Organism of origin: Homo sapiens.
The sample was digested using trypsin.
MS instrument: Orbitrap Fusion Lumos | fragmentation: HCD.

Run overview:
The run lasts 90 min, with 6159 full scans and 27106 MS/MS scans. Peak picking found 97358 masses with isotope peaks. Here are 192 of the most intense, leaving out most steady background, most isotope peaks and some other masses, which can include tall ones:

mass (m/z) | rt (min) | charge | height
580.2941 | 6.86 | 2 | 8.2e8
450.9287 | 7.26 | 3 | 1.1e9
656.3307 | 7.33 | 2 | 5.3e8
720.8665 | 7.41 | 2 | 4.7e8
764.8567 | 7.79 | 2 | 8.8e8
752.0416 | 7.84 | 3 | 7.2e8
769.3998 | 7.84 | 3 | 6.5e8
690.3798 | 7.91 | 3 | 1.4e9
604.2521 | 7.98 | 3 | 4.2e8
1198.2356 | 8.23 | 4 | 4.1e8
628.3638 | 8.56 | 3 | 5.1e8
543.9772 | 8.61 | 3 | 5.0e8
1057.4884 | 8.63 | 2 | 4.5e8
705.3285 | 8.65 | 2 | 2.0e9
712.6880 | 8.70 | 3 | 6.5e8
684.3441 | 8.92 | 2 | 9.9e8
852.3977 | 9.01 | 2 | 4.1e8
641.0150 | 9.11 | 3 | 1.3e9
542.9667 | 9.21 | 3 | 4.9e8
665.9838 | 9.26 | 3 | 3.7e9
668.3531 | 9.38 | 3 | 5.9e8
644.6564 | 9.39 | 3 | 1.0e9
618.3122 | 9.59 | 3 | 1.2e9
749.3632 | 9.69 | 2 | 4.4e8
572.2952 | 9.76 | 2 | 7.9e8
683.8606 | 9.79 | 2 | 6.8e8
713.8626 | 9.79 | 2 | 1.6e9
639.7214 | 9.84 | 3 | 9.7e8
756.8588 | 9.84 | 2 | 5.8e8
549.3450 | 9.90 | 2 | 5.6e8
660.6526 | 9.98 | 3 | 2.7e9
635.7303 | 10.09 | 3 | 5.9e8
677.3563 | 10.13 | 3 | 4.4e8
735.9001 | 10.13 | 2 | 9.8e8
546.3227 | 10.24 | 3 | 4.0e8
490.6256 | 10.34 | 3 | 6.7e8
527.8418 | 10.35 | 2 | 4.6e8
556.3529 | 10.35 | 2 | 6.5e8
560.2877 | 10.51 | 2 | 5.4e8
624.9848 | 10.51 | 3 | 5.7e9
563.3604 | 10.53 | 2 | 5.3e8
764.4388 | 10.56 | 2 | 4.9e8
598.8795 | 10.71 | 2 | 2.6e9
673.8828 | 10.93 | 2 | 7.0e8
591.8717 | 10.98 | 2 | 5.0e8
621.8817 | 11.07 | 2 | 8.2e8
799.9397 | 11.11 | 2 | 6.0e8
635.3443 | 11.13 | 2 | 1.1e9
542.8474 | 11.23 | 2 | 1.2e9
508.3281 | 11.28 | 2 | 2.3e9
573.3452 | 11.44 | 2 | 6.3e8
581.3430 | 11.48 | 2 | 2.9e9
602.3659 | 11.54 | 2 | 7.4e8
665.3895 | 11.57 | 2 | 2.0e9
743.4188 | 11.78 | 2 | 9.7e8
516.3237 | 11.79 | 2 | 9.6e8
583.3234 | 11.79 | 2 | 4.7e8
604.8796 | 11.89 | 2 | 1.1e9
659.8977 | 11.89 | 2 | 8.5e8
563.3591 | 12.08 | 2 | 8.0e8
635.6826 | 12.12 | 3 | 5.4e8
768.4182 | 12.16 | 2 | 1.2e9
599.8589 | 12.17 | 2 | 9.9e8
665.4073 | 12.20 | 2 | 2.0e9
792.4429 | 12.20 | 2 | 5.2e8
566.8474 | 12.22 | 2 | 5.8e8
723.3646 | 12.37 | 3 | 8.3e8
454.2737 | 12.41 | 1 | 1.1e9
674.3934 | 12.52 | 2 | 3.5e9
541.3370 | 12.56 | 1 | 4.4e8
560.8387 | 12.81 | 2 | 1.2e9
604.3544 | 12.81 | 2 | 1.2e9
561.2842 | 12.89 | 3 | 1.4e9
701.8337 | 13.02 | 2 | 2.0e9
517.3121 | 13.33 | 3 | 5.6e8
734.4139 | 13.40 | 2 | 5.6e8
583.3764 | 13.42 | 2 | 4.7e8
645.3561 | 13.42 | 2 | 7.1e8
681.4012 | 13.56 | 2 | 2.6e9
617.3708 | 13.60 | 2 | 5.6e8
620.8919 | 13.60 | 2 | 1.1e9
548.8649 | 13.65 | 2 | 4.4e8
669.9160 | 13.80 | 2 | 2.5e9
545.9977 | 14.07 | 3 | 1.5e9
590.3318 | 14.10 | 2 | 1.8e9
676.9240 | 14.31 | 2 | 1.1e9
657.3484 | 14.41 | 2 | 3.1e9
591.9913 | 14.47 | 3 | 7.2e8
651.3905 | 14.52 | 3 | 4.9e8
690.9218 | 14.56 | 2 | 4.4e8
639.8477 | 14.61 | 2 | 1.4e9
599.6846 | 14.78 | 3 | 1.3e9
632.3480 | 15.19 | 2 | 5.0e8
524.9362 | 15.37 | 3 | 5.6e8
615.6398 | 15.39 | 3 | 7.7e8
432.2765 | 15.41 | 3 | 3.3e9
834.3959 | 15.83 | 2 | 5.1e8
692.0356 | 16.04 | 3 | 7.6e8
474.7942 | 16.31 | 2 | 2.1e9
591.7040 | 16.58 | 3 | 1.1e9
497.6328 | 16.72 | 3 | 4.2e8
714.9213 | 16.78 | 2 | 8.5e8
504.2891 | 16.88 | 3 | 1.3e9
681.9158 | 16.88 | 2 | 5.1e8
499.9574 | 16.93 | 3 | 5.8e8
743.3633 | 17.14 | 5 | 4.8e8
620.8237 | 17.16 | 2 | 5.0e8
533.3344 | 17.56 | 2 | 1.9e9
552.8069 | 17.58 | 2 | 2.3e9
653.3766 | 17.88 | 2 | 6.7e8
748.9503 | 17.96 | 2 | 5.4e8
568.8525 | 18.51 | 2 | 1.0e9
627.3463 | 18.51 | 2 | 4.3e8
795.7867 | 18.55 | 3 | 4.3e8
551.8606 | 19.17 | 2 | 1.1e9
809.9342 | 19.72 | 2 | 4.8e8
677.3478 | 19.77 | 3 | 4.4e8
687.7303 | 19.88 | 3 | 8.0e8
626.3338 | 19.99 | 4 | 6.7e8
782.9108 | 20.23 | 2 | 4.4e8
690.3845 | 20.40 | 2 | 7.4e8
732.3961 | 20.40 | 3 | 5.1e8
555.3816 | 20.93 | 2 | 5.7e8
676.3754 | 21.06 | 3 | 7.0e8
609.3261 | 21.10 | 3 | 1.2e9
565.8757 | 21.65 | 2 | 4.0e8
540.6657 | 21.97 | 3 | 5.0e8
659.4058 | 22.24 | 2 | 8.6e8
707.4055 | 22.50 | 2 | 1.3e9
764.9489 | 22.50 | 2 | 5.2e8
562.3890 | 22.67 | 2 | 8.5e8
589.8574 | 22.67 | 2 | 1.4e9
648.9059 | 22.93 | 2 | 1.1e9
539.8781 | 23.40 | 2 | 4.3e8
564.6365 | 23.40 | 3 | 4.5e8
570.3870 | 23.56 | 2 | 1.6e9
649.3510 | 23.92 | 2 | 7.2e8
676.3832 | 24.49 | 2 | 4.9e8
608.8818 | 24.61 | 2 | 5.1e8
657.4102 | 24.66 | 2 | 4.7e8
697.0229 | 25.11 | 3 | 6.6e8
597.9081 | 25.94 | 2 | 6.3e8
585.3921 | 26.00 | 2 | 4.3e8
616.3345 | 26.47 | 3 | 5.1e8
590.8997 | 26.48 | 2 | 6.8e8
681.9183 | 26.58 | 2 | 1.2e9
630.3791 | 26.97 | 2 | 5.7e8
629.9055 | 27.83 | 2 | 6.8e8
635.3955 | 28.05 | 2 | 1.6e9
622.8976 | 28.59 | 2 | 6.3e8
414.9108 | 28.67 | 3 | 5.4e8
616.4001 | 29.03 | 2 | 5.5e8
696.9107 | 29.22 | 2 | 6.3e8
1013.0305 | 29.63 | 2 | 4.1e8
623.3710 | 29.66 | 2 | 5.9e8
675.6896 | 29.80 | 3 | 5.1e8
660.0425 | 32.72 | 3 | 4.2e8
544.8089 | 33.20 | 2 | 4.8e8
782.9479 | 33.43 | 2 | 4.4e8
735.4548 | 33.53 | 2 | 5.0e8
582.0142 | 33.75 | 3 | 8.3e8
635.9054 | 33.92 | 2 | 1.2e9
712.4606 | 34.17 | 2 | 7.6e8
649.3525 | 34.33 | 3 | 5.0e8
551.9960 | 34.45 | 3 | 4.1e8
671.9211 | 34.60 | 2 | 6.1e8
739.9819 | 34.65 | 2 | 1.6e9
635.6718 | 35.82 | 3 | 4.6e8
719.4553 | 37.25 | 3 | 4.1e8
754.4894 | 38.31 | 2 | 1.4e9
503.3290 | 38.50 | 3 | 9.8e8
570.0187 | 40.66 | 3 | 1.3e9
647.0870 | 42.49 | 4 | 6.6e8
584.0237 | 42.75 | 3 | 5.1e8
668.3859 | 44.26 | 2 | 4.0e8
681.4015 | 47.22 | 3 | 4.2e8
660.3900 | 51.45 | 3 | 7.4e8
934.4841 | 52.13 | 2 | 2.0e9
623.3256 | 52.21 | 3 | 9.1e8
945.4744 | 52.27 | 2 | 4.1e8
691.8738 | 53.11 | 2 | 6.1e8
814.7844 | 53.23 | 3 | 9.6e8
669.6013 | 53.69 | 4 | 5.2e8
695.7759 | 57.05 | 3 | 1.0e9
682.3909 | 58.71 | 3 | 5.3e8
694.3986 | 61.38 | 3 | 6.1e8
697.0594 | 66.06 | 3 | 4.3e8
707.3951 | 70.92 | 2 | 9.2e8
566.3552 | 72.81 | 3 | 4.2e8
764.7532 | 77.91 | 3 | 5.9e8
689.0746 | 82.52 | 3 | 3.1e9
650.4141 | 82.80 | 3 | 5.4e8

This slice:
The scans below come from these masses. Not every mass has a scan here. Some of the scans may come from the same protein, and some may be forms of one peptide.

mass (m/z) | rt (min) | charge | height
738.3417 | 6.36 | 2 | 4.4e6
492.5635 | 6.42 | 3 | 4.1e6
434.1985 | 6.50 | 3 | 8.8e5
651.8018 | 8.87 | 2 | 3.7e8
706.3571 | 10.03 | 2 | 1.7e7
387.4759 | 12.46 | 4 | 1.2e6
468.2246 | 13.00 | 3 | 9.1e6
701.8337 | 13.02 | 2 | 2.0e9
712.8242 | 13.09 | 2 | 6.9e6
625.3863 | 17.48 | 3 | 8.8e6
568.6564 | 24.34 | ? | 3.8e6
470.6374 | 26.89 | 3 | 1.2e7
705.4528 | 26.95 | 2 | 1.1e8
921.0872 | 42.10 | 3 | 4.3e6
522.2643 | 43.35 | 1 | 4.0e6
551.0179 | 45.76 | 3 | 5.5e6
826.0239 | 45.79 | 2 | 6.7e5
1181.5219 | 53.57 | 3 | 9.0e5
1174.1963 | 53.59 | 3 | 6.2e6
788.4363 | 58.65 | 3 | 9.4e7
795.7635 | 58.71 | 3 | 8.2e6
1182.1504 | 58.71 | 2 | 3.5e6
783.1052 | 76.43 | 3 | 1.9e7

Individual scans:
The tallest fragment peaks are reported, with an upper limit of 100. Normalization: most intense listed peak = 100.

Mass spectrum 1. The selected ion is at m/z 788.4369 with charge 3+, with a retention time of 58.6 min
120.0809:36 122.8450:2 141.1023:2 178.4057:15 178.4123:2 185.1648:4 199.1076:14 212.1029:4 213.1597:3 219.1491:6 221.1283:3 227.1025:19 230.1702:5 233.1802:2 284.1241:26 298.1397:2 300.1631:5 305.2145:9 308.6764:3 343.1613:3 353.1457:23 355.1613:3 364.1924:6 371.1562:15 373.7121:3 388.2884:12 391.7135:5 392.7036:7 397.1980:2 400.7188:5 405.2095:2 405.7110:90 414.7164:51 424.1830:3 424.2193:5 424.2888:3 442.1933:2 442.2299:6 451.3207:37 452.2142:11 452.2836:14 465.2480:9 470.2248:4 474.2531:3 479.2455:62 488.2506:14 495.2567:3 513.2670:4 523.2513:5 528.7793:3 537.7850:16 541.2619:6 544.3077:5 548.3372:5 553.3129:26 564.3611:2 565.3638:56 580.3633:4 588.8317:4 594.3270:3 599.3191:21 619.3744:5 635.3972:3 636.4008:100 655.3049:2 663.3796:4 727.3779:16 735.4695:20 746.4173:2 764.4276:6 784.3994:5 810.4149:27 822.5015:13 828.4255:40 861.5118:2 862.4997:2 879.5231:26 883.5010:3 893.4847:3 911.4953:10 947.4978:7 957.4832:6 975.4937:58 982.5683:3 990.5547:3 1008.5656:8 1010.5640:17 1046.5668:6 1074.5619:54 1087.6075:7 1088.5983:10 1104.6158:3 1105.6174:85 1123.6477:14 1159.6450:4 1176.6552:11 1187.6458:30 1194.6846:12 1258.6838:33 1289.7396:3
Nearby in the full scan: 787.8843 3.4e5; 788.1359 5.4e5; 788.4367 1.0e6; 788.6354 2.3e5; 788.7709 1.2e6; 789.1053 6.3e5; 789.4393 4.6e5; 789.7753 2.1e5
What each peak is: y_1 +K(+304.21) 451.32, y_2 +N 565.36, y_3 +A 636.40, y_4 +V 735.47, y_5 +S 822.50, y_6 +G 879.52, y_7 +E 1008.57, y_8 +P 1105.62, y_8++ 553.31, y_9 +A 1176.66, y_9++ 588.83, y_10 +L 1289.74, b_1 +(+304.21)-F 452.28, b_2 +M(+15.99) 599.32, b_3 +Q 727.38, b_4 +T 828.43, b_5 +F 975.49, b_6 +V 1074.56, b_7 +L 1187.65, b_8 +A 1258.68, y_2-NH3 548.34, y_3-NH3 619.37, y_6-H2O 861.51, y_6-NH3 862.50, y_7-H2O 990.55, y_8-H2O 1087.61, y_8-NH3 1088.60, y_8-H2O++ 544.31, b_3-CH4SO 663.38, b_4-CH4SO 764.43, b_4-H2O 810.41, b_5-CH4SO 911.50, b_5-H2O 957.48, b_6-CH4SO 1010.56, b_7-CH4SO 1123.65, b_8-CH4SO 1194.68, a_1 424.29, a_5 947.50, a_6 1046.57, a_7 1159.65, int. VL-CO 185.16, int. PE-CO 199.11, int. VL 213.16, int. PE 227.10, int. PEG 284.12, int. APE 298.14, int. APEG 355.16, int. PEGS 371.16, int. PEGSV 470.22, int. PEGSVA 541.26, Imm-F 120.08, intact tag 305.21
Assignment: (+304.21)-FM(+15.99)QTFVLAPEGSVANK(+304.21)
Probability correct: 99%

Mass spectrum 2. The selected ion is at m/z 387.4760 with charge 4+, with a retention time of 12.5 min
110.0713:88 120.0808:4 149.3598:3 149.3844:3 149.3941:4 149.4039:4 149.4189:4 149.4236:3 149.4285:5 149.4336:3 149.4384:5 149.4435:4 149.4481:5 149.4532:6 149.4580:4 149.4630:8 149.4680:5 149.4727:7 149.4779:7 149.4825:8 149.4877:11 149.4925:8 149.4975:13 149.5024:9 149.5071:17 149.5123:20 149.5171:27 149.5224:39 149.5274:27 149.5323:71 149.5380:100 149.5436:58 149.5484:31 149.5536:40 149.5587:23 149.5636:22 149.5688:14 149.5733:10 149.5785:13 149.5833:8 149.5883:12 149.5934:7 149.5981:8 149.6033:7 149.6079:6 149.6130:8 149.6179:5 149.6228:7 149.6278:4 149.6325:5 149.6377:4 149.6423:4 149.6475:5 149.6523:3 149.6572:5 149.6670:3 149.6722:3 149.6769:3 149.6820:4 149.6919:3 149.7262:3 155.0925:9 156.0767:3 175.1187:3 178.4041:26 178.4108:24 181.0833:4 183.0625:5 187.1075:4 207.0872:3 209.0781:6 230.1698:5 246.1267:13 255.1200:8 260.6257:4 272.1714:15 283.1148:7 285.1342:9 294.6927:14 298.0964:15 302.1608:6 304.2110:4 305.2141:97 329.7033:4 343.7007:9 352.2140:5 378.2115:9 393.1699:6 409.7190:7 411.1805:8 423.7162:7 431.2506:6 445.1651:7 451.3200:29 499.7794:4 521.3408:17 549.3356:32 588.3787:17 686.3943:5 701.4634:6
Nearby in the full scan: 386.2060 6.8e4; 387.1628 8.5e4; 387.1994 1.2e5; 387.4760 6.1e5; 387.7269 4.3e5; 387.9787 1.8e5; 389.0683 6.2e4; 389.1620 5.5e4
What each peak is: y_1 +K(+304.21) 451.32, y_2 +H 588.38, y_2++ 294.69, y_3 +I 701.46, y_4++ +C(+57.02) 431.25, y_5++ +H 499.78, b_2 +(+304.21)-PF 549.34, b_3 +H 686.39, b_3++ 343.70, b_4++ +C(+57.02) 423.72, a_2 521.34, Imm-H 110.07, Imm-F 120.08, intact tag 305.21
Assignment: (+304.21)-PFHC(+57.02)IHK(+304.21)
Probability correct: 75%

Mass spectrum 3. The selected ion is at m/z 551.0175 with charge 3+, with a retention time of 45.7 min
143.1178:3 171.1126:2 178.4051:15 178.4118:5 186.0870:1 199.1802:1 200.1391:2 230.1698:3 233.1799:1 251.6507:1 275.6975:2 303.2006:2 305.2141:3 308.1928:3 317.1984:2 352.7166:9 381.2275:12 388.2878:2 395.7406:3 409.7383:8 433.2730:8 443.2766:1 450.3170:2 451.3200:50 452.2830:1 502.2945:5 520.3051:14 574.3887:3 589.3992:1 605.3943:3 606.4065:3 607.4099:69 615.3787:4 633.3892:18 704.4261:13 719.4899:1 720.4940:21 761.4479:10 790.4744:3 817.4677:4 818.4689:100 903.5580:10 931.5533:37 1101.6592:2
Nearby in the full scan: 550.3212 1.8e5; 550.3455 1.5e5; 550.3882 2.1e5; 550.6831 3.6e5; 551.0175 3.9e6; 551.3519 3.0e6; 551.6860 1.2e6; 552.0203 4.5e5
What each peak is: y_1 +K(+304.21) 451.32, y_2++ +V 275.70, y_3 +G 607.41, y_4 +I 720.49, b_1 +(+304.21)-Q 433.27, b_2 +S 520.31, b_3 +L 633.39, b_4 +A 704.43, b_5 +G 761.45, b_6 +G 818.47, b_7 +I 931.55, b_9 +IG 1101.66, y_3-H2O 589.40, b_2-H2O 502.29, b_3-H2O 615.38, a_3 605.39, a_6 790.47, a_7 903.56, int. GI-CO 143.12, int. GI 171.11, int. AGG 186.09, intact tag 305.21
Assignment: (+304.21)-QSLAGGIIGVK(+304.21)
Probability correct: 99%

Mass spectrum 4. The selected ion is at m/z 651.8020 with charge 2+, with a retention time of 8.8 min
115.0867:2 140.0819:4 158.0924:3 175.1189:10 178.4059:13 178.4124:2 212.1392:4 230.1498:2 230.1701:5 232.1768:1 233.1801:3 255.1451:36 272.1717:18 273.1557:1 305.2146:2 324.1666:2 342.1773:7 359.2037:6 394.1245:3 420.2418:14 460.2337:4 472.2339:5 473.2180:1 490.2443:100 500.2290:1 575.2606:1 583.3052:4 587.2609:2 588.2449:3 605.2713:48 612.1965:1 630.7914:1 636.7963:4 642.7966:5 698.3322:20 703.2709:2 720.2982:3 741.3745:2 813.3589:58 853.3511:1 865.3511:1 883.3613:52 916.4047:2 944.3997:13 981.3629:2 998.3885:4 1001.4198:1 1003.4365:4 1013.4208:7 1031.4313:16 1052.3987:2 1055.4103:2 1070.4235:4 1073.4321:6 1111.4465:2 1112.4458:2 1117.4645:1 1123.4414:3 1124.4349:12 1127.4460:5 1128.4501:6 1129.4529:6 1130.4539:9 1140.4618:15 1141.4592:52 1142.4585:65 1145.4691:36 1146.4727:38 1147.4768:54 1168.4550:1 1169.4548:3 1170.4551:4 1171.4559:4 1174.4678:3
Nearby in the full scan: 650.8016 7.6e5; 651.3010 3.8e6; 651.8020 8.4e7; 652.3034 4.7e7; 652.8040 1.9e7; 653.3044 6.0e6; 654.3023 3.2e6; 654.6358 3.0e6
What each peak is: y_1 +R 175.12, y_2 +P 272.17, y_3 +S 359.20, y_4 +M 490.24, y_5 +D 605.27, y_6 +D 720.30, y_7 +Y 883.36, b_1 +(+304.21)-D 420.24, b_2 +Y 583.31, b_3 +D 698.33, b_4 +D 813.36, b_5 +M 944.40, b_6 +S 1031.43, y_1-NH3 158.09, y_2-NH3 255.15, y_3-NH3 342.18, y_4-H2O 472.23, y_4-NH3 473.22, y_5-H2O 587.26, y_5-NH3 588.24, y_6-NH3 703.27, y_7-H2O 865.35, b_6-H2O 1013.42, a_5 916.40, a_6 1003.44, precursor-H2O++ 642.80, int. YDD 394.12, intact tag 305.21
Assignment: (+304.21)-DYDDMSPR
Probability correct: 99%

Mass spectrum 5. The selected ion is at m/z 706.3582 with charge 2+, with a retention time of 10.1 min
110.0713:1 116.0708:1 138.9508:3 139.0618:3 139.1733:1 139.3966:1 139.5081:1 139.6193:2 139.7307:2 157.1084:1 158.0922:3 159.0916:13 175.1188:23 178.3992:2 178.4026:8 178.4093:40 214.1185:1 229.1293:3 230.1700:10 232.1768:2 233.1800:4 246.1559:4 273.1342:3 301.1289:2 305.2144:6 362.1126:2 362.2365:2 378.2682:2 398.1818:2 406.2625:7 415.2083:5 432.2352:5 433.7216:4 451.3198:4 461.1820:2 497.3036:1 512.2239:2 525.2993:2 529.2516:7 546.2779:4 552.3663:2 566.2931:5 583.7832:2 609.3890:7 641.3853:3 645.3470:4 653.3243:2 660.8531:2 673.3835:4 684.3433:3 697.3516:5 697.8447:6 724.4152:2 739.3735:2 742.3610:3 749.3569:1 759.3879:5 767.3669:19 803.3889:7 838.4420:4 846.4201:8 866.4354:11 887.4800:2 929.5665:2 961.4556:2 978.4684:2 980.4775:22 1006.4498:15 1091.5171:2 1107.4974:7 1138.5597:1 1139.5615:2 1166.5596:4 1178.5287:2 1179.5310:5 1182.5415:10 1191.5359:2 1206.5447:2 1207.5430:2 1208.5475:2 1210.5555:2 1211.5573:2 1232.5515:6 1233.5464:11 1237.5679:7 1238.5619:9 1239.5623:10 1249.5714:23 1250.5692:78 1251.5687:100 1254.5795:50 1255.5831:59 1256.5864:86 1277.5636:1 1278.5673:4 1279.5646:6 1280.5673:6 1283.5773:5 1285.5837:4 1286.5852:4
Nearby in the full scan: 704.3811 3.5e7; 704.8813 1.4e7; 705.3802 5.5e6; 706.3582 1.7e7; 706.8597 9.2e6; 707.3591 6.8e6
What each peak is: y_1 +R 175.12, y_2 +A 246.16, y_3 +W 432.24, y_4 +N 546.28, y_5 +V 645.35, y_6 +N 759.39, y_7 +S 846.42, y_8 +C(+57.02) 1006.45, b_1 +(+304.21)-T 406.26, b_2 +C(+57.02) 566.29, b_3 +S 653.32, b_4 +N 767.37, b_5 +V 866.44, b_6 +N 980.48, b_7 +W 1166.56, y_1-H2O 157.11, y_1-NH3 158.09, y_2-NH3 229.13, y_3-NH3 415.21, y_4-NH3 529.25, y_6-NH3 742.36, b_4-H2O 749.36, a_1 378.27, a_4 739.37, a_5 838.44, a_7 1138.56, precursor-H2O++ 697.35, precursor-NH3++ 697.84, int. C(+57.02)SN 362.11, int. C(+57.02)SNV 461.18, Imm-W 159.09, intact tag 305.21
Assignment: (+304.21)-TC(+57.02)SNVNWAR
Probability correct: 99%

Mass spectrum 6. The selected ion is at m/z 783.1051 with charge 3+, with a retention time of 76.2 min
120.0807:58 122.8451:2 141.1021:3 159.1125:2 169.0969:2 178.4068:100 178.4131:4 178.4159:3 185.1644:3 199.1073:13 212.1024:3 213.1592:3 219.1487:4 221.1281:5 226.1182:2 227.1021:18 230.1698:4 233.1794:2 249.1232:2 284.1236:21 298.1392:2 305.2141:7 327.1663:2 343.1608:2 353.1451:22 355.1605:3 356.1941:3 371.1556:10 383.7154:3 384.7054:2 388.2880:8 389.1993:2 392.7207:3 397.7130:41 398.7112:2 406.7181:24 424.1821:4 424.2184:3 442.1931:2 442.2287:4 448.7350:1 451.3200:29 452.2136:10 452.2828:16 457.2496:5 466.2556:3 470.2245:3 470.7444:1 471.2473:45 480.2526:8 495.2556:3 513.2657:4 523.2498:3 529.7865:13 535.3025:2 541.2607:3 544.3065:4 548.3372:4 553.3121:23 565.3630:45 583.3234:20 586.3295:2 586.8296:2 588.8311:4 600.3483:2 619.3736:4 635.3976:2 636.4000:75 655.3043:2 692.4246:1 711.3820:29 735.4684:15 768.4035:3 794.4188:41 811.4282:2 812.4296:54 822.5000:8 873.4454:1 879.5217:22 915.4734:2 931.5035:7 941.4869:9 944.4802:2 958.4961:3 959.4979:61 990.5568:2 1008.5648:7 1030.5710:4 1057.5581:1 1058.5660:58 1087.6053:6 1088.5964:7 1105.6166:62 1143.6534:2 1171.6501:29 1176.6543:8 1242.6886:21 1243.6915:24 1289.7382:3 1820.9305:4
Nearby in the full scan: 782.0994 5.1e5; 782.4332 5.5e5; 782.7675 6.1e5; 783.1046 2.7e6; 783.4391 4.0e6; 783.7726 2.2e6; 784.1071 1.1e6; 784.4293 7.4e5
Against scan 1, this peptide measures about 16.00 Da lighter. Shared peaks include that scan's y_5, y_6, y_7, y_8, y_8++, y_9, y_9++ and y_10. Shifted by that mass: that scan's b_2 to 583.32, b_3 to 711.38, b_4 to 812.43, b_5 to 959.50, b_6 to 1058.57.
What each peak is: y_1 +K(+304.21) 451.32, y_2 +N 565.36, y_3 +A 636.40, y_4 +V 735.47, y_5 +S 822.50, y_6 +G 879.52, y_7 +E 1008.56, y_8 +P 1105.62, y_8++ 553.31, y_9 +A 1176.65, y_9++ 588.83, y_10 +L 1289.74, b_1 +(+304.21)-F 452.28, b_2 +M 583.32, b_3 +Q 711.38, b_4 +T 812.43, b_5 +F 959.50, b_6 +V 1058.57, b_7 +L 1171.65, b_8 +A 1242.69, y_2-NH3 548.34, y_3-NH3 619.37, y_7-H2O 990.56, y_8-H2O 1087.61, y_8-NH3 1088.60, y_8-H2O++ 544.31, b_4-H2O 794.42, b_5-H2O 941.49, a_5 931.50, a_6 1030.57, a_7 1143.65, int. AP-CO 141.10, int. AP 169.10, int. VL-CO 185.16, int. PE-CO 199.11, int. VL 213.16, int. TF-CO 221.13, int. PE 227.10, int. TF 249.12, int. PEG 284.12, int. APE 298.14, int. APEG 355.16, int. PEGS 371.16, int. PEGSV 470.22, int. PEGSVA 541.26, Imm-F 120.08, intact tag 305.21, b_8 isotope 1243.69
Assignment: (+304.21)-FMQTFVLAPEGSVANK(+304.21)
Probability correct: 99%

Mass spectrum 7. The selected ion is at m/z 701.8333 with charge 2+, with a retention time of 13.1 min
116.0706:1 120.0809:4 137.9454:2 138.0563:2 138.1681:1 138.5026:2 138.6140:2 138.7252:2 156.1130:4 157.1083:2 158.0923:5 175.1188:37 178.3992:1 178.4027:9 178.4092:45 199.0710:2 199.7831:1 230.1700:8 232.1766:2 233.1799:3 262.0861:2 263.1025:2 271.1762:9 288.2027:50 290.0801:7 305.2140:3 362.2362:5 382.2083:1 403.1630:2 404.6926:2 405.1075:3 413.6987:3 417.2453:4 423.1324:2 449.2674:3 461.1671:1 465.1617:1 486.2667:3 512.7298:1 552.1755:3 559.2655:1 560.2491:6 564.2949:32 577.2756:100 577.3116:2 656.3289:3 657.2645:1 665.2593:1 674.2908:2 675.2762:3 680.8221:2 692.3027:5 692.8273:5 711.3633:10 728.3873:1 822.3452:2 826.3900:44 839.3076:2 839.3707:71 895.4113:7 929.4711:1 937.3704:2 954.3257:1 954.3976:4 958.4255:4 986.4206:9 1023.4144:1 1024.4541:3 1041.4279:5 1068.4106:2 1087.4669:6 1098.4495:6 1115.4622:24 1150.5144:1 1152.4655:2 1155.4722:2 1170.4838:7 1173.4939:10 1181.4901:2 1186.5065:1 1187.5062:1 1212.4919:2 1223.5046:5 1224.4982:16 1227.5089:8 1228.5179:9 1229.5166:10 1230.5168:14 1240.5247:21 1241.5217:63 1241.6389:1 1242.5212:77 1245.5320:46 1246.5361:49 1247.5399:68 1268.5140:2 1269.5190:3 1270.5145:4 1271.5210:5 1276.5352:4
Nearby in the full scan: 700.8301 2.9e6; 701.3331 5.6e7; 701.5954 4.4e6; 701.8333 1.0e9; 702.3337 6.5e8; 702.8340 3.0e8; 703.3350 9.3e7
What each peak is: y_1 +R 175.12, y_2 +L 288.20, y_3 +E 417.25, y_4 +C(+57.02) 577.28, y_5 +D 692.30, y_6 +F 839.37, y_7 +D 954.40, y_8 +S 1041.43, b_1 +(+304.21)-G 362.24, b_2 +S 449.27, b_3 +D 564.29, b_4 +F 711.36, b_5 +D 826.39, b_6 +C(+57.02) 986.42, b_7 +E 1115.46, y_1-H2O 157.11, y_1-NH3 158.09, y_2-NH3 271.18, y_4-H2O 559.27, y_4-NH3 560.25, y_5-H2O 674.29, y_5-NH3 675.28, y_6-NH3 822.35, y_7-NH3 937.37, y_8-H2O 1023.41, a_6 958.43, a_7 1087.47, precursor-H2O++ 692.83, int. C(+57.02)E-CO 262.09, int. DF 263.10, int. C(+57.02)E 290.08, int. C(+57.02)EL 403.16, int. DC(+57.02)E 405.11, int. FDC(+57.02) 423.13, int. SDFD 465.16, int. FDC(+57.02)E 552.18, Imm-F 120.08, intact tag 305.21
Assignment: (+304.21)-GSDFDC(+57.02)ELR
Probability correct: 99%

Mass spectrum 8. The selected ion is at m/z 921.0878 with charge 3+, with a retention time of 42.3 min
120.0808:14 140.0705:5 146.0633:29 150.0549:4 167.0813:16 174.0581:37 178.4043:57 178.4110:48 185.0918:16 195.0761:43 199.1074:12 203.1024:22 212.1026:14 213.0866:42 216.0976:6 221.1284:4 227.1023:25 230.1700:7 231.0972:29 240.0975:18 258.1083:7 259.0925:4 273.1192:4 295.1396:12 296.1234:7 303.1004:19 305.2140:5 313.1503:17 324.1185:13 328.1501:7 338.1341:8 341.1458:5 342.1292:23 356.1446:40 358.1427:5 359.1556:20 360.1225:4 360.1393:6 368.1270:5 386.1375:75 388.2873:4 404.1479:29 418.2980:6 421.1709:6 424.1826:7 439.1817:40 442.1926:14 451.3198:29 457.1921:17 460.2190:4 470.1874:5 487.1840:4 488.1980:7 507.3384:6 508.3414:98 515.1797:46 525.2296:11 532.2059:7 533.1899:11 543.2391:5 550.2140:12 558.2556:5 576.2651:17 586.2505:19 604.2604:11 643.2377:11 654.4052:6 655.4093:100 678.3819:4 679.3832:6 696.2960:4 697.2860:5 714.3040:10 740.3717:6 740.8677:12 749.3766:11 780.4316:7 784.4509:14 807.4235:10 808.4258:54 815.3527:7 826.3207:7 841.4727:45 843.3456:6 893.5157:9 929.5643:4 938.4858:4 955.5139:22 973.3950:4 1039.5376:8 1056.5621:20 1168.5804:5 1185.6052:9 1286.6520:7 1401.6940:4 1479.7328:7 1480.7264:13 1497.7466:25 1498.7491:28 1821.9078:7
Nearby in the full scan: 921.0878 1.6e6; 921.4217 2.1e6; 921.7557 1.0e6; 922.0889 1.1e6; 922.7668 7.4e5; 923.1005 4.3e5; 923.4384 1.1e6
What each peak is: y_1 +K(+304.21) 451.32, y_2 +G 508.34, y_3 +F 655.41, y_4 +E 784.45, y_5 +G 841.47, y_6 +N 955.51, y_7 +T 1056.56, y_8 +E 1185.61, y_9 +T 1286.65, y_11 +PN 1497.75, y_11++ 749.38, b_1 +(+42.01)-M 174.06, b_2 +E 303.10, b_3 +T 404.15, b_4 +E 533.19, y_6-NH3 938.49, y_7-NH3 1039.54, y_8-NH3 1168.58, y_11-H2O 1479.73, y_11-NH3 1480.73, y_11-H2O++ 740.37, y_11-NH3++ 740.87, b_3-H2O 386.14, b_4-H2O 515.18, b_5-H2O 643.24, a_1 146.06, int. PE-CO 199.11, int. ET-CO 203.10, int. PN 212.10, int. ET-H2O 213.09, int. NT 216.10, int. PE 227.10, int. ET 231.10, int. EQ-H2O 240.10, int. EQ 258.11, int. EE 259.09, int. TNG 273.12, int. PNT-H2O 295.14, int. PNT 313.15, int. PEE-H2O 338.13, int. TEQ-H2O 341.15, int. ETE-H2O 342.13, int. PEE 356.14, int. TEQ 359.16, int. ETE 360.14, int. PNTE 442.19, int. PEET 457.19, int. TFPN 460.22, int. ETEQ 488.20, int. PNTET 543.24, int. PEETF 604.26, Imm-F 120.08, intact tag 305.21, y_11 isotope 1498.75
Assignment: (+42.01)-METEQPEETFPNTETNGEFGK(+304.21)
Probability correct: 99%

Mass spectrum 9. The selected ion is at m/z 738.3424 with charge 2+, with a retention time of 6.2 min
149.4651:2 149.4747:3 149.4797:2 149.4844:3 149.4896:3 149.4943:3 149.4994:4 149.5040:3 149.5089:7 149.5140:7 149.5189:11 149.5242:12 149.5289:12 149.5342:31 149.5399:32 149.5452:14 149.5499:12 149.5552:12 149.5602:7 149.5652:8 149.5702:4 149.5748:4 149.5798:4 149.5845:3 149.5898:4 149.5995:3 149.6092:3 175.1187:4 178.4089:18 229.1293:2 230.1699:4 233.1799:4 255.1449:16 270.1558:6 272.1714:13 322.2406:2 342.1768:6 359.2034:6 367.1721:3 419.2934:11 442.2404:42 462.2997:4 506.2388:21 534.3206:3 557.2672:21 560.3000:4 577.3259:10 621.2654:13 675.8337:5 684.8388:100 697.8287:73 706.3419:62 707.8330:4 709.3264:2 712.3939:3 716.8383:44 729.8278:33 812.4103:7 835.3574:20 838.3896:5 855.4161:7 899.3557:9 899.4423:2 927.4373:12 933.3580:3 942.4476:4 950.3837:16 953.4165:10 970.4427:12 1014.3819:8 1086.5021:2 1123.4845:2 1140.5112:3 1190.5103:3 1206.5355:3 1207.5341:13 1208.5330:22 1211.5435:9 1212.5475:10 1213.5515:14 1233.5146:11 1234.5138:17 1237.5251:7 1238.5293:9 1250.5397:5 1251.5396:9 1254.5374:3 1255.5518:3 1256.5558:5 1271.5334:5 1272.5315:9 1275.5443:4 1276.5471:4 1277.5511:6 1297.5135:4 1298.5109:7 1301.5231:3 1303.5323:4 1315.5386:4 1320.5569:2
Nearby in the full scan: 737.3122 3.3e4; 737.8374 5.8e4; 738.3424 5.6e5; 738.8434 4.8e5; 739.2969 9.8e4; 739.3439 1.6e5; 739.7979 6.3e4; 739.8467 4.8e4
Relative to scan 4, this peptide measures about 173.08 Da heavier. The peaks in common include scan 4's y_1, y_2 and y_3.
What each peak is: y_1 +R 175.12, y_2 +P 272.17, y_3 +S 359.20, y_4 +M(+15.99) 506.24, y_5 +D 621.27, y_7 +YD 899.36, y_8 +D 1014.38, b_1 +(+304.21)-R(+0.98) 462.30, b_2 +D 577.33, b_4 +YD 855.42, b_5 +D 970.44, y_2-NH3 255.14, y_3-NH3 342.18, y_4-CH4SO 442.24, y_5-CH4SO 557.27, y_7-CH4SO 835.36, y_8-CH4SO 950.38, b_2-NH3 560.30, b_4-NH3 838.39, b_5-NH3 953.42, b_7-CH4SO 1140.51, a_3 712.39, a_5 942.45, precursor-CH4SO++ 706.34, precursor-NH3++ 729.83
Assignment: (+304.21)-R(+0.98)DYDDM(+15.99)SPR
Probability correct: 90%

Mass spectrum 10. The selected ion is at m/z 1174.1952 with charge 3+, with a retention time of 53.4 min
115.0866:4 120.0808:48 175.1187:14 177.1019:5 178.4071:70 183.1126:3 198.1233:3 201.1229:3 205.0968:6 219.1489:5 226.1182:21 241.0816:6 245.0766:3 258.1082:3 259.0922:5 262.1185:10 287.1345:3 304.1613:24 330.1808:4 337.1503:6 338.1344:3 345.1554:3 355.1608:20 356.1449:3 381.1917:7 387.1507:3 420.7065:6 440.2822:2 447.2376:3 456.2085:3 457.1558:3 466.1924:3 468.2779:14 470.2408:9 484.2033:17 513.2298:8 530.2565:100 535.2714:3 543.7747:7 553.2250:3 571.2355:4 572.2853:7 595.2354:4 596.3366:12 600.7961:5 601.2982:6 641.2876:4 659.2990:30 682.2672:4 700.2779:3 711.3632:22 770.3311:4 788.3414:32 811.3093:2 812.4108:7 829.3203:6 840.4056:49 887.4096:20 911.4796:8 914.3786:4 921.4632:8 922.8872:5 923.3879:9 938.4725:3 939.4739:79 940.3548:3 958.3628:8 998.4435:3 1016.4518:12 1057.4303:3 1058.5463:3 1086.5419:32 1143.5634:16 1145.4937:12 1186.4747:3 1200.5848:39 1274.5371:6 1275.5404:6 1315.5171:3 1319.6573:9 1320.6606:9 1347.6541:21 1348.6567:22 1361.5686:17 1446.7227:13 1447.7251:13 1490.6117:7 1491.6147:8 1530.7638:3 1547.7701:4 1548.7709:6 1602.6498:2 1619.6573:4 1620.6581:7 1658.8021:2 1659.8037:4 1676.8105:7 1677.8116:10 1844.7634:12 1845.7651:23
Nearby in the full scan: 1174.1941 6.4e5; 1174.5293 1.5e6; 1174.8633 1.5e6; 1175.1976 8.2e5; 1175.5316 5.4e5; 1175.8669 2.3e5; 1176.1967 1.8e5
What each peak is: y_1 +R 175.12, y_2 +E 304.16, y_4 +PE 530.26, y_5 +E 659.30, y_6 +E 788.34, y_7 +V 887.41, y_8 +E 1016.45, y_9 +E 1145.49, y_10 +E 1274.54, y_11 +S 1361.57, y_12 +E 1490.61, y_13 +E 1619.66, y_15 +PQ 1844.76, y_15++ 922.89, b_1 +(+304.21)-Y 468.28, b_2 +Q 596.34, b_3 +D 711.36, b_4 +E 840.41, b_5 +V 939.47, b_6 +F 1086.54, b_7 +G 1143.56, b_8 +G 1200.58, b_9 +F 1347.65, b_10 +V 1446.72, b_11 +T 1547.77, b_12 +E 1676.81, y_2-NH3 287.13, y_4-NH3 513.23, y_5-H2O 641.29, y_6-H2O 770.33, y_8-H2O 998.44, y_15-NH3++ 914.38, b_5-H2O 921.46, b_12-H2O 1658.80, a_1 440.28, a_4 812.41, a_5 911.48, a_6 1058.55, a_9 1319.66, int. FG-CO 177.10, int. VT-H2O 183.11, int. PQ-CO 198.12, int. VT 201.12, int. FG 205.10, int. PQ 226.12, int. EE-H2O 241.08, int. DE 245.08, int. QE 258.11, int. EE 259.09, int. FGG 262.12, int. EPQ-H2O 337.15, int. EEP-H2O 338.13, int. EPQ 355.16, int. EEP 356.14, int. QEE 387.15, int. TEPQ 456.21, int. EPQE 484.20, int. PQEES 571.24, int. PQEESE 700.28, Imm-F 120.08, y_15++ isotope 923.39, y_10 isotope 1275.54, a_9 isotope 1320.66, b_9 isotope 1348.66, b_10 isotope 1447.73, y_12 isotope 1491.61, b_11 isotope 1548.77, y_13 isotope 1620.66, b_12-H2O isotope 1659.80, b_12 isotope 1677.81, y_15 isotope 1845.77
Assignment: (+304.21)-YQDEVFGGFVTEPQEESEEEVEEPEER
Probability correct: 99%

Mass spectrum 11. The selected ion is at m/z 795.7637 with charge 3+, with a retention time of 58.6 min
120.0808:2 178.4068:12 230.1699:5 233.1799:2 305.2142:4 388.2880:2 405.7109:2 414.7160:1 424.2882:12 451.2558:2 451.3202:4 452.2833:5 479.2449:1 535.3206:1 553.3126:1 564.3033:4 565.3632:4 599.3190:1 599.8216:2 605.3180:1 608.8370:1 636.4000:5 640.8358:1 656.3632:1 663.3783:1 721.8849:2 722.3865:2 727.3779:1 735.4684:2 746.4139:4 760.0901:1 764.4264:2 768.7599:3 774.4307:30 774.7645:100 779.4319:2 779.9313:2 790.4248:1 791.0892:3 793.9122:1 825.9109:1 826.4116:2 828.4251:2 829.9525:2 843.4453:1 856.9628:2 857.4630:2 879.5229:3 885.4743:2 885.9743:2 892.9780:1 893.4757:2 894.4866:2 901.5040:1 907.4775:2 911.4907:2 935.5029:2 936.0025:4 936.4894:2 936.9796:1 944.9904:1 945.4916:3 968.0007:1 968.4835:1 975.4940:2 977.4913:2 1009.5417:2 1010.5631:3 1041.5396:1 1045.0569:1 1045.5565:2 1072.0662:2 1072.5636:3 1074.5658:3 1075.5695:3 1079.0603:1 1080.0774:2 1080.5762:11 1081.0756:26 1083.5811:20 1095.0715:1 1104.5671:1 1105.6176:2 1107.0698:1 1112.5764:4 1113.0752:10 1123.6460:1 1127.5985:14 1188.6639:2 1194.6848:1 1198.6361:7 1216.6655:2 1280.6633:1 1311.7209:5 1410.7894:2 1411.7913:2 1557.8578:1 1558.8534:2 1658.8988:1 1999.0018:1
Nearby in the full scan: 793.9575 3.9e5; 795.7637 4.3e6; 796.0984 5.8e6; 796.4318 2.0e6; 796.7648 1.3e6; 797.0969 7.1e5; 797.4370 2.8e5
Against scan 1, this peptide measures about 21.98 Da heavier. Shared peaks include that scan's b_4, b_5, b_6, y_1, y_2, y_3, y_4 and y_6. Shifted by that mass, divided by the ion's charge: that scan's y_8 to 1127.60, y_8++ to 564.30, y_9 to 1198.64, y_9++ to 599.82, y_10 to 1311.72.
What each peak is: y_1 +K(+304.21) 451.32, y_2 +N 565.36, y_3 +A 636.40, y_4 +V 735.47, y_6 +GS 879.52, y_8 +PE(+21.98) 1127.60, y_8++ 564.30, y_9 +A 1198.64, y_9++ 599.82, y_10 +L 1311.72, y_10++ 656.36, y_11 +V 1410.79, y_12 +F 1557.86, y_12++ 779.43, y_13 +T 1658.90, y_13++ 829.95, b_1 +(+304.21)-F 452.28, b_2 +M(+15.99) 599.32, b_3 +Q 727.38, b_4 +T 828.43, b_5 +F 975.49, b_6 +V 1074.57, y_14-NH3++ 885.47, b_2-CH4SO 535.32, b_3-CH4SO 663.38, b_4-CH4SO 764.43, b_5-CH4SO 911.49, b_6-CH4SO 1010.56, b_7-CH4SO 1123.65, b_8-CH4SO 1194.68, a_1 424.29, precursor-CH4SO+++ 774.43, Imm-F 120.08, intact tag 305.21, y_12++ isotope 779.93, y_14-NH3++ isotope 885.97, b_6 isotope 1075.57, y_11 isotope 1411.79, y_12 isotope 1558.85
Assignment: (+304.21)-FM(+15.99)QTFVLAPEGSVANK(+304.21) plus a sodium ion in place of a proton (+21.982 Da), site not determined
Probability correct: 90%

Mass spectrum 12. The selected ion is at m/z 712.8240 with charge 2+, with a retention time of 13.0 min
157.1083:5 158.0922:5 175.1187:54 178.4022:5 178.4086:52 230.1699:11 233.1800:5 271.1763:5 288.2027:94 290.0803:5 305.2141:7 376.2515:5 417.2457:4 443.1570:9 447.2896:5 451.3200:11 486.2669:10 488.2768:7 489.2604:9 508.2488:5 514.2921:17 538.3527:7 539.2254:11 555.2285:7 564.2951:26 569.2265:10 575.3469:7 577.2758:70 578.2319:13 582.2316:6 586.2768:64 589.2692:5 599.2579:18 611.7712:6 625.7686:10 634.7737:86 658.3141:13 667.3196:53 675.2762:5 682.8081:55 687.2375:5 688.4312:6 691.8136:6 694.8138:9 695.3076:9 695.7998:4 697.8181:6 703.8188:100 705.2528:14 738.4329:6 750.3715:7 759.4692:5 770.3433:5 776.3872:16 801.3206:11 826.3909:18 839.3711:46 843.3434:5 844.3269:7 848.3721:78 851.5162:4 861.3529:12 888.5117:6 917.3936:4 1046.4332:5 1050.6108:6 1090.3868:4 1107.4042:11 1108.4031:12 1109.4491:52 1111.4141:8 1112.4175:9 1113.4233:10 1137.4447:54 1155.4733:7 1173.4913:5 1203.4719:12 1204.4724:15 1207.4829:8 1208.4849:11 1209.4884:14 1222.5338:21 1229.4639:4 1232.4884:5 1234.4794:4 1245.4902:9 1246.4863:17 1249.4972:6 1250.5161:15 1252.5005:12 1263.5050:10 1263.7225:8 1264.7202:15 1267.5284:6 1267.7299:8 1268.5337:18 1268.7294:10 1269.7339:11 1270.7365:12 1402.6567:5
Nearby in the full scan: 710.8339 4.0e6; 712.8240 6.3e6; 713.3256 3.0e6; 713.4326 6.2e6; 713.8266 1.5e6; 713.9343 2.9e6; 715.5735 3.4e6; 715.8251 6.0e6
Compared with scan 7, this peptide measures about 21.98 Da heavier. Recurring here: scan 7's y_1, y_2, y_3, y_4 and y_6. Shifted by that mass: scan 7's b_3 to 586.28, b_5 to 848.37, b_7 to 1137.44.
What each peak is: y_1 +R 175.12, y_2 +L 288.20, y_3 +E 417.25, y_4 +C(+57.02) 577.28, y_6 +FD 839.37, b_3 +(+304.21)-GSD(+21.98) 586.28, b_5 +FD 848.37, b_7 +C(+57.02)E 1137.44, y_1-H2O 157.11, y_1-NH3 158.09, y_2-NH3 271.18, y_5-NH3 675.28, a_7 1109.45, precursor-H2O++ 703.82, intact tag 305.21
Assignment: (+304.21)-GSDFDC(+57.02)ELR plus a sodium ion in place of a proton (+21.982 Da), site not determined
Probability correct: 90%

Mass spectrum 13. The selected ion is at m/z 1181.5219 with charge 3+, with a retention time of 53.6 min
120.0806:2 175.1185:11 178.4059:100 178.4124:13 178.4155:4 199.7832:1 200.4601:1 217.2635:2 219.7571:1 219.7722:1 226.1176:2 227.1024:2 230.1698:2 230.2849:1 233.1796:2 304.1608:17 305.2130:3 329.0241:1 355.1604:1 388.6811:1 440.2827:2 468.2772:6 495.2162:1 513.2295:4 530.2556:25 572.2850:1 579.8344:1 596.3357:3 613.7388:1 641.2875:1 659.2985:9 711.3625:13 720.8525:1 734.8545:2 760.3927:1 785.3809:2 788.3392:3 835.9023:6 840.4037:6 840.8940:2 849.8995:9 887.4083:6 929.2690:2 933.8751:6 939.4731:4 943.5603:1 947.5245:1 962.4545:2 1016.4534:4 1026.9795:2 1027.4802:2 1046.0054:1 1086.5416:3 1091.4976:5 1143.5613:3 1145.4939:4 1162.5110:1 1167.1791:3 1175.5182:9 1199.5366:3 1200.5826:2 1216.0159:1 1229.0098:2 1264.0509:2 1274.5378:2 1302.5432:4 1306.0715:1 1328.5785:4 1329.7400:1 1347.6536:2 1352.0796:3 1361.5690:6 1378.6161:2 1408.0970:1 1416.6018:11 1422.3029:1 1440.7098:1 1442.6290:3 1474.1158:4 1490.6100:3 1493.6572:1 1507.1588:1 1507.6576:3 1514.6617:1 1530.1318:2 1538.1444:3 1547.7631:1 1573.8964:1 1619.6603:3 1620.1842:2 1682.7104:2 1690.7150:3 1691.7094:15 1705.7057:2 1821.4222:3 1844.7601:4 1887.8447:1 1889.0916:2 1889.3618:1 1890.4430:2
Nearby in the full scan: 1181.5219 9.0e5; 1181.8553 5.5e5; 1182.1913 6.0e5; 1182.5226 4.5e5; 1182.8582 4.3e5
Against scan 10, the neutral mass is about 21.98 Da heavier. The peaks in common include scan 10's y_7, y_8, y_9, y_10, y_11, y_12, y_13 and y_15.
What each peak is: y_1 +R 175.12, y_2 +E 304.16, y_4 +PE 530.26, y_5 +E 659.30, y_6 +E 788.34, y_7 +V 887.41, y_8 +E 1016.45, y_9 +E 1145.49, y_10 +E 1274.54, y_11 +S 1361.57, y_12 +E 1490.61, y_13 +E 1619.66, y_15 +PQ 1844.76, y_21++ 1229.01, y_22++ +F 1302.54, y_23++ +V 1352.08, y_24++ +E 1416.60, y_25++ +D 1474.12, y_26++ +Q 1538.14, b_1 +(+304.21)-Y 468.28, b_2 +Q 596.34, b_3 +D 711.36, b_4 +E 840.40, b_5 +V 939.47, b_6 +F 1086.54, b_7 +G 1143.56, b_8 +G 1200.58, b_9 +F 1347.65, b_11 +VT 1547.76, y_4-NH3 513.23, y_5-H2O 641.29, y_24-NH3++ 1408.10, a_1 440.28, precursor-H2O+++ 1175.52, int. PQ 226.12, int. EP 227.10, int. PQE 355.16, Imm-F 120.08, intact tag 305.21
Assignment: (+304.21)-YQDEVFGGFVTEPQEESEEEVEEPEER and a sodium ion in place of a proton (+21.982 Da), position not fixed by the fragments
Probability correct: 90%

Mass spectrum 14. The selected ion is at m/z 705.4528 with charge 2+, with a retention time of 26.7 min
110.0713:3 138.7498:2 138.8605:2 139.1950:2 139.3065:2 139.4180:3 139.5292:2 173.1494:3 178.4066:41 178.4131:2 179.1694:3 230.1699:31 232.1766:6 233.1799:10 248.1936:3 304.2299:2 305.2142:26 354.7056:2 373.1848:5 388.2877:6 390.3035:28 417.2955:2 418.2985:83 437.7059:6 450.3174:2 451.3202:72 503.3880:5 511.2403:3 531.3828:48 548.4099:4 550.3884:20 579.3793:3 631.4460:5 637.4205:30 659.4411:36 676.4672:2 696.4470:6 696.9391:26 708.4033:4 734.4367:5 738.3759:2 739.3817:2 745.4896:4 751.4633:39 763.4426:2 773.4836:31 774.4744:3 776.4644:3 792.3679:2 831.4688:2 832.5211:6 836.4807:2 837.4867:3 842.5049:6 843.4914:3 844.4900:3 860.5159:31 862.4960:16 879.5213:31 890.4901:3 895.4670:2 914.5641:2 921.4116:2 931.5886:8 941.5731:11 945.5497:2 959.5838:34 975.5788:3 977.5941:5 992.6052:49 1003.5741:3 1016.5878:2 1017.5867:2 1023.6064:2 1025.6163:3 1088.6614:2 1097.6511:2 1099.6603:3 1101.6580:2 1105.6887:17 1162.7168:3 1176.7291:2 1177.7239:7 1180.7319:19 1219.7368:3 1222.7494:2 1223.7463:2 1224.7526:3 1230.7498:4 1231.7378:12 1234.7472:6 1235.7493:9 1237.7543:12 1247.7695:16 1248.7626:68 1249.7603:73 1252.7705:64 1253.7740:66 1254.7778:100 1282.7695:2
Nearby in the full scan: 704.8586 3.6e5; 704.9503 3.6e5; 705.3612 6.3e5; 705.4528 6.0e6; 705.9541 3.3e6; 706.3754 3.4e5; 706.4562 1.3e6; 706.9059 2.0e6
What each peak is: y_1 +K(+304.21) 451.32, y_2 +V 550.39, y_3 +S 637.42, y_4 +N 751.46, y_5 +Q 879.52, y_6 +L 992.61, b_1 +(+304.21)-L 418.30, b_2 +L 531.38, b_3 +Q 659.44, b_4 +N 773.48, b_5 +S 860.52, b_6 +V 959.58, y_4-NH3 734.44, y_5-NH3 862.50, y_6-NH3 975.58, b_5-H2O 842.50, b_5-NH3 843.49, b_6-H2O 941.57, a_1 390.30, a_2 503.39, a_3 631.45, a_4 745.49, a_5 832.52, a_6 931.59, precursor-H2O++ 696.45, precursor-NH3++ 696.94, intact tag 305.21
Assignment: (+304.21)-LLQNSVK(+304.21)
Probability correct: 99%

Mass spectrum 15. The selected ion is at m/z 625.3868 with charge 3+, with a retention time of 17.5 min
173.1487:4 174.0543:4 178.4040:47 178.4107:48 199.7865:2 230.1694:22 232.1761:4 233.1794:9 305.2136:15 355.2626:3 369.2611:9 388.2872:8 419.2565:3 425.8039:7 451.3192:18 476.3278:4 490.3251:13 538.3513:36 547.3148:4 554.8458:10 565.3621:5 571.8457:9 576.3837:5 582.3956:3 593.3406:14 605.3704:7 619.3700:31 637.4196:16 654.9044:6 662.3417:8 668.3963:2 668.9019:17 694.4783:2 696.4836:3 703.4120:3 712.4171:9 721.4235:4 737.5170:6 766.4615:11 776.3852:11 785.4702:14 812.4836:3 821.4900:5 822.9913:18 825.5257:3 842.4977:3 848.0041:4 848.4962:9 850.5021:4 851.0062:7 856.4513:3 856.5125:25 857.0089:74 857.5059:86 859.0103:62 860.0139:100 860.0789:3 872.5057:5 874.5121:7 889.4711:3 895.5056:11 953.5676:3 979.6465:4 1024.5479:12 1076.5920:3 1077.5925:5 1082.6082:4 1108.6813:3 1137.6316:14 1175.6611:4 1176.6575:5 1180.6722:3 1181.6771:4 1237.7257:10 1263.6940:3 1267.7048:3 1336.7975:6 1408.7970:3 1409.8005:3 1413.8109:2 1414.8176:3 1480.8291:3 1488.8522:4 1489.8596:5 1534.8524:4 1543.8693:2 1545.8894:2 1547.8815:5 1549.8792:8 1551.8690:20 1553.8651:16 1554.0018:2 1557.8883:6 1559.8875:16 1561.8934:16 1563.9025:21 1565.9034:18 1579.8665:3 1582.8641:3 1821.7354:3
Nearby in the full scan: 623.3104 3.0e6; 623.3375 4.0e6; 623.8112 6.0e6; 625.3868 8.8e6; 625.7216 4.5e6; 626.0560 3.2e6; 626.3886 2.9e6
What each peak is: y_1 +K(+304.21) 451.32, y_2 +S 538.35, y_3 +V 637.42, y_4 +E 766.46, y_5 +E 895.51, y_6 +E 1024.55, y_7 +L 1137.63, b_1 +(+304.21)-K(+304.21) 737.52, b_1++ 369.26, b_2++ +L 425.80, b_3 +E 979.65, b_3++ 490.33, b_4 +E 1108.68, b_4++ 554.85, b_5 +E 1237.73, b_5++ 619.37, b_6 +V 1336.80, b_6++ 668.90, b_7++ +S 712.42, b_7-H2O++ 703.41, intact tag 305.21
Assignment: (+304.21)-K(+304.21)LEEEVSK(+304.21)
Probability correct: 99%

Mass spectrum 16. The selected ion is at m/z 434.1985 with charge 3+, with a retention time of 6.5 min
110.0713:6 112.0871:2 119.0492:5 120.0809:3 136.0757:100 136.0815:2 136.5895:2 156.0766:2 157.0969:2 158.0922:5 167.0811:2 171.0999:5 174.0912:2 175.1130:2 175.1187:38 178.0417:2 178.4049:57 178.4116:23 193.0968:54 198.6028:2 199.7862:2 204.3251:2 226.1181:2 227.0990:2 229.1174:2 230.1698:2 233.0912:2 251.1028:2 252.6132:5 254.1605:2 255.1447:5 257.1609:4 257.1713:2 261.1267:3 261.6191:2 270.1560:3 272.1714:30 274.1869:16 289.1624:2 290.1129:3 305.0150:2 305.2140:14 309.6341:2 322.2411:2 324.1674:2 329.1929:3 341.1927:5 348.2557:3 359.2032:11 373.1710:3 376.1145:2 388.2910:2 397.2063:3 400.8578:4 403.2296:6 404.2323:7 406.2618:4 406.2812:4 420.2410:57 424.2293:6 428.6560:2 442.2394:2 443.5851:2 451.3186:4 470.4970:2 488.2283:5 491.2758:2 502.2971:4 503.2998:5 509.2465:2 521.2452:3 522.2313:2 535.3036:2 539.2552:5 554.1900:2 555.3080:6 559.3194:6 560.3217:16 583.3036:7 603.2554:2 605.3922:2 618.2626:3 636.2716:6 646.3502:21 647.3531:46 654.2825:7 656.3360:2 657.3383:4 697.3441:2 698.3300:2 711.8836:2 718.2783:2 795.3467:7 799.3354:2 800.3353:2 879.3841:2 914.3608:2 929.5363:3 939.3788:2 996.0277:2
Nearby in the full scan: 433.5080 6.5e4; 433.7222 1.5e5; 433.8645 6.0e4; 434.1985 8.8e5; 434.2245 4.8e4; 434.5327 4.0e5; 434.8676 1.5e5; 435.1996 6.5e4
What each peak is: y_1 +R 175.12, y_2 +P 272.17, y_2++ 136.59, y_3 +S(-18.01) 341.19, y_3++ 171.10, y_4 +M(+15.99) 488.23, y_5 +D 603.26, y_6 +D 718.28, b_1 +(+304.21)-D 420.24, b_2 +Y 583.30, b_3 +D 698.33, y_1-NH3 158.09, y_2-H2O 254.16, y_2-NH3 255.14, y_3-NH3 324.17, y_4-CH4SO 424.23, y_5-CH4SO 539.26, y_6-CH4SO 654.28, b_4-H2O 795.35, a_2 555.31, Imm-R-NH3 112.09, Imm-Y 136.08, intact tag 305.21
Assignment: (+304.21)-DYDDM(+15.99)S(-18.01)PR
Probability correct: 45%
Next best: (+304.21)-DYDD(-18.01)M(+15.99)SPR - 45%

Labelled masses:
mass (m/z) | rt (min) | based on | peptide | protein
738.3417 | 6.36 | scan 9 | (+304.21)-R(+0.98)DYDDM(+15.99)SPR | HNRNPK
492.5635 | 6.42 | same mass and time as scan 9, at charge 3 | (+304.21)-R(+0.98)DYDDM(+15.99)SPR | HNRNPK
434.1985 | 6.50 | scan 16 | (+304.21)-DYDDM(+15.99)S(-18.01)PR (site uncertain) | HNRNPK
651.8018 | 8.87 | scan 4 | (+304.21)-DYDDMSPR | HNRNPK
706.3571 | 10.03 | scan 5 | (+304.21)-TC(+57.02)SNVNWAR | ZRANB2
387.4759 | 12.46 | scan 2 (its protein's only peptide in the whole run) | (+304.21)-PFHC(+57.02)IHK(+304.21) (uncertain) | RLF, if the peptide is right (rests on one peptide)
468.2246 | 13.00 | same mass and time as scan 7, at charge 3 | (+304.21)-GSDFDC(+57.02)ELR | HNRNPK
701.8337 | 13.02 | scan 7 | (+304.21)-GSDFDC(+57.02)ELR | HNRNPK
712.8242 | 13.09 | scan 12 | (+304.21)-GSDFDC(+57.02)ELR + a sodium ion in place of a proton (+21.982 Da) (site open) | HNRNPK
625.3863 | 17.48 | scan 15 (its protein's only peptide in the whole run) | (+304.21)-K(+304.21)LEEEVSK(+304.21) | RB1CC1 (or a close relative) (rests on one peptide)
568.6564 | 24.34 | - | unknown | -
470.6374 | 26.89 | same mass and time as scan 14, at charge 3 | (+304.21)-LLQNSVK(+304.21) | HNRNPK
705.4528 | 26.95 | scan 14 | (+304.21)-LLQNSVK(+304.21) | HNRNPK
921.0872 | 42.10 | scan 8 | (+42.01)-METEQPEETFPNTETNGEFGK(+304.21) | HNRNPK
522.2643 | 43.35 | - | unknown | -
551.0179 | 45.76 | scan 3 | (+304.21)-QSLAGGIIGVK(+304.21) | HNRNPK
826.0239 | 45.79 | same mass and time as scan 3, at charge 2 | (+304.21)-QSLAGGIIGVK(+304.21) | HNRNPK
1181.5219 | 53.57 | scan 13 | (+304.21)-YQDEVFGGFVTEPQEESEEEVEEPEER plus a sodium ion in place of a proton (+21.982 Da), site not determined | G3BP1
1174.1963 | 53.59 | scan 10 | (+304.21)-YQDEVFGGFVTEPQEESEEEVEEPEER | G3BP1
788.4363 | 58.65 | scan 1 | (+304.21)-FM(+15.99)QTFVLAPEGSVANK(+304.21) | G3BP1
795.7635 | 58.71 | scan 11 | (+304.21)-FM(+15.99)QTFVLAPEGSVANK(+304.21) with a sodium ion in place of a proton (+21.982 Da); the site is not settled | G3BP1
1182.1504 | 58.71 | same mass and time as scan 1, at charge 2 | (+304.21)-FM(+15.99)QTFVLAPEGSVANK(+304.21) | G3BP1
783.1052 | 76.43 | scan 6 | (+304.21)-FMQTFVLAPEGSVANK(+304.21) | G3BP1

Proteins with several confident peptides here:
- Scans 1, 6, 10, 11 and 13: 2 peptides of Ras GTPase-activating protein-binding protein 1 (G3BP1, Q13283). These scans cover residues 108-123 and 133-159 of its 466 residues.
- Scans 3, 4, 7, 8, 9, 12, 14 and 16: 6 peptides of Heterogeneous nuclear ribonucleoprotein K (HNRNPK, P61978). These scans cover residues 1-21, 140-148, 153-163, 278-286 and 450-456 of its 463 residues.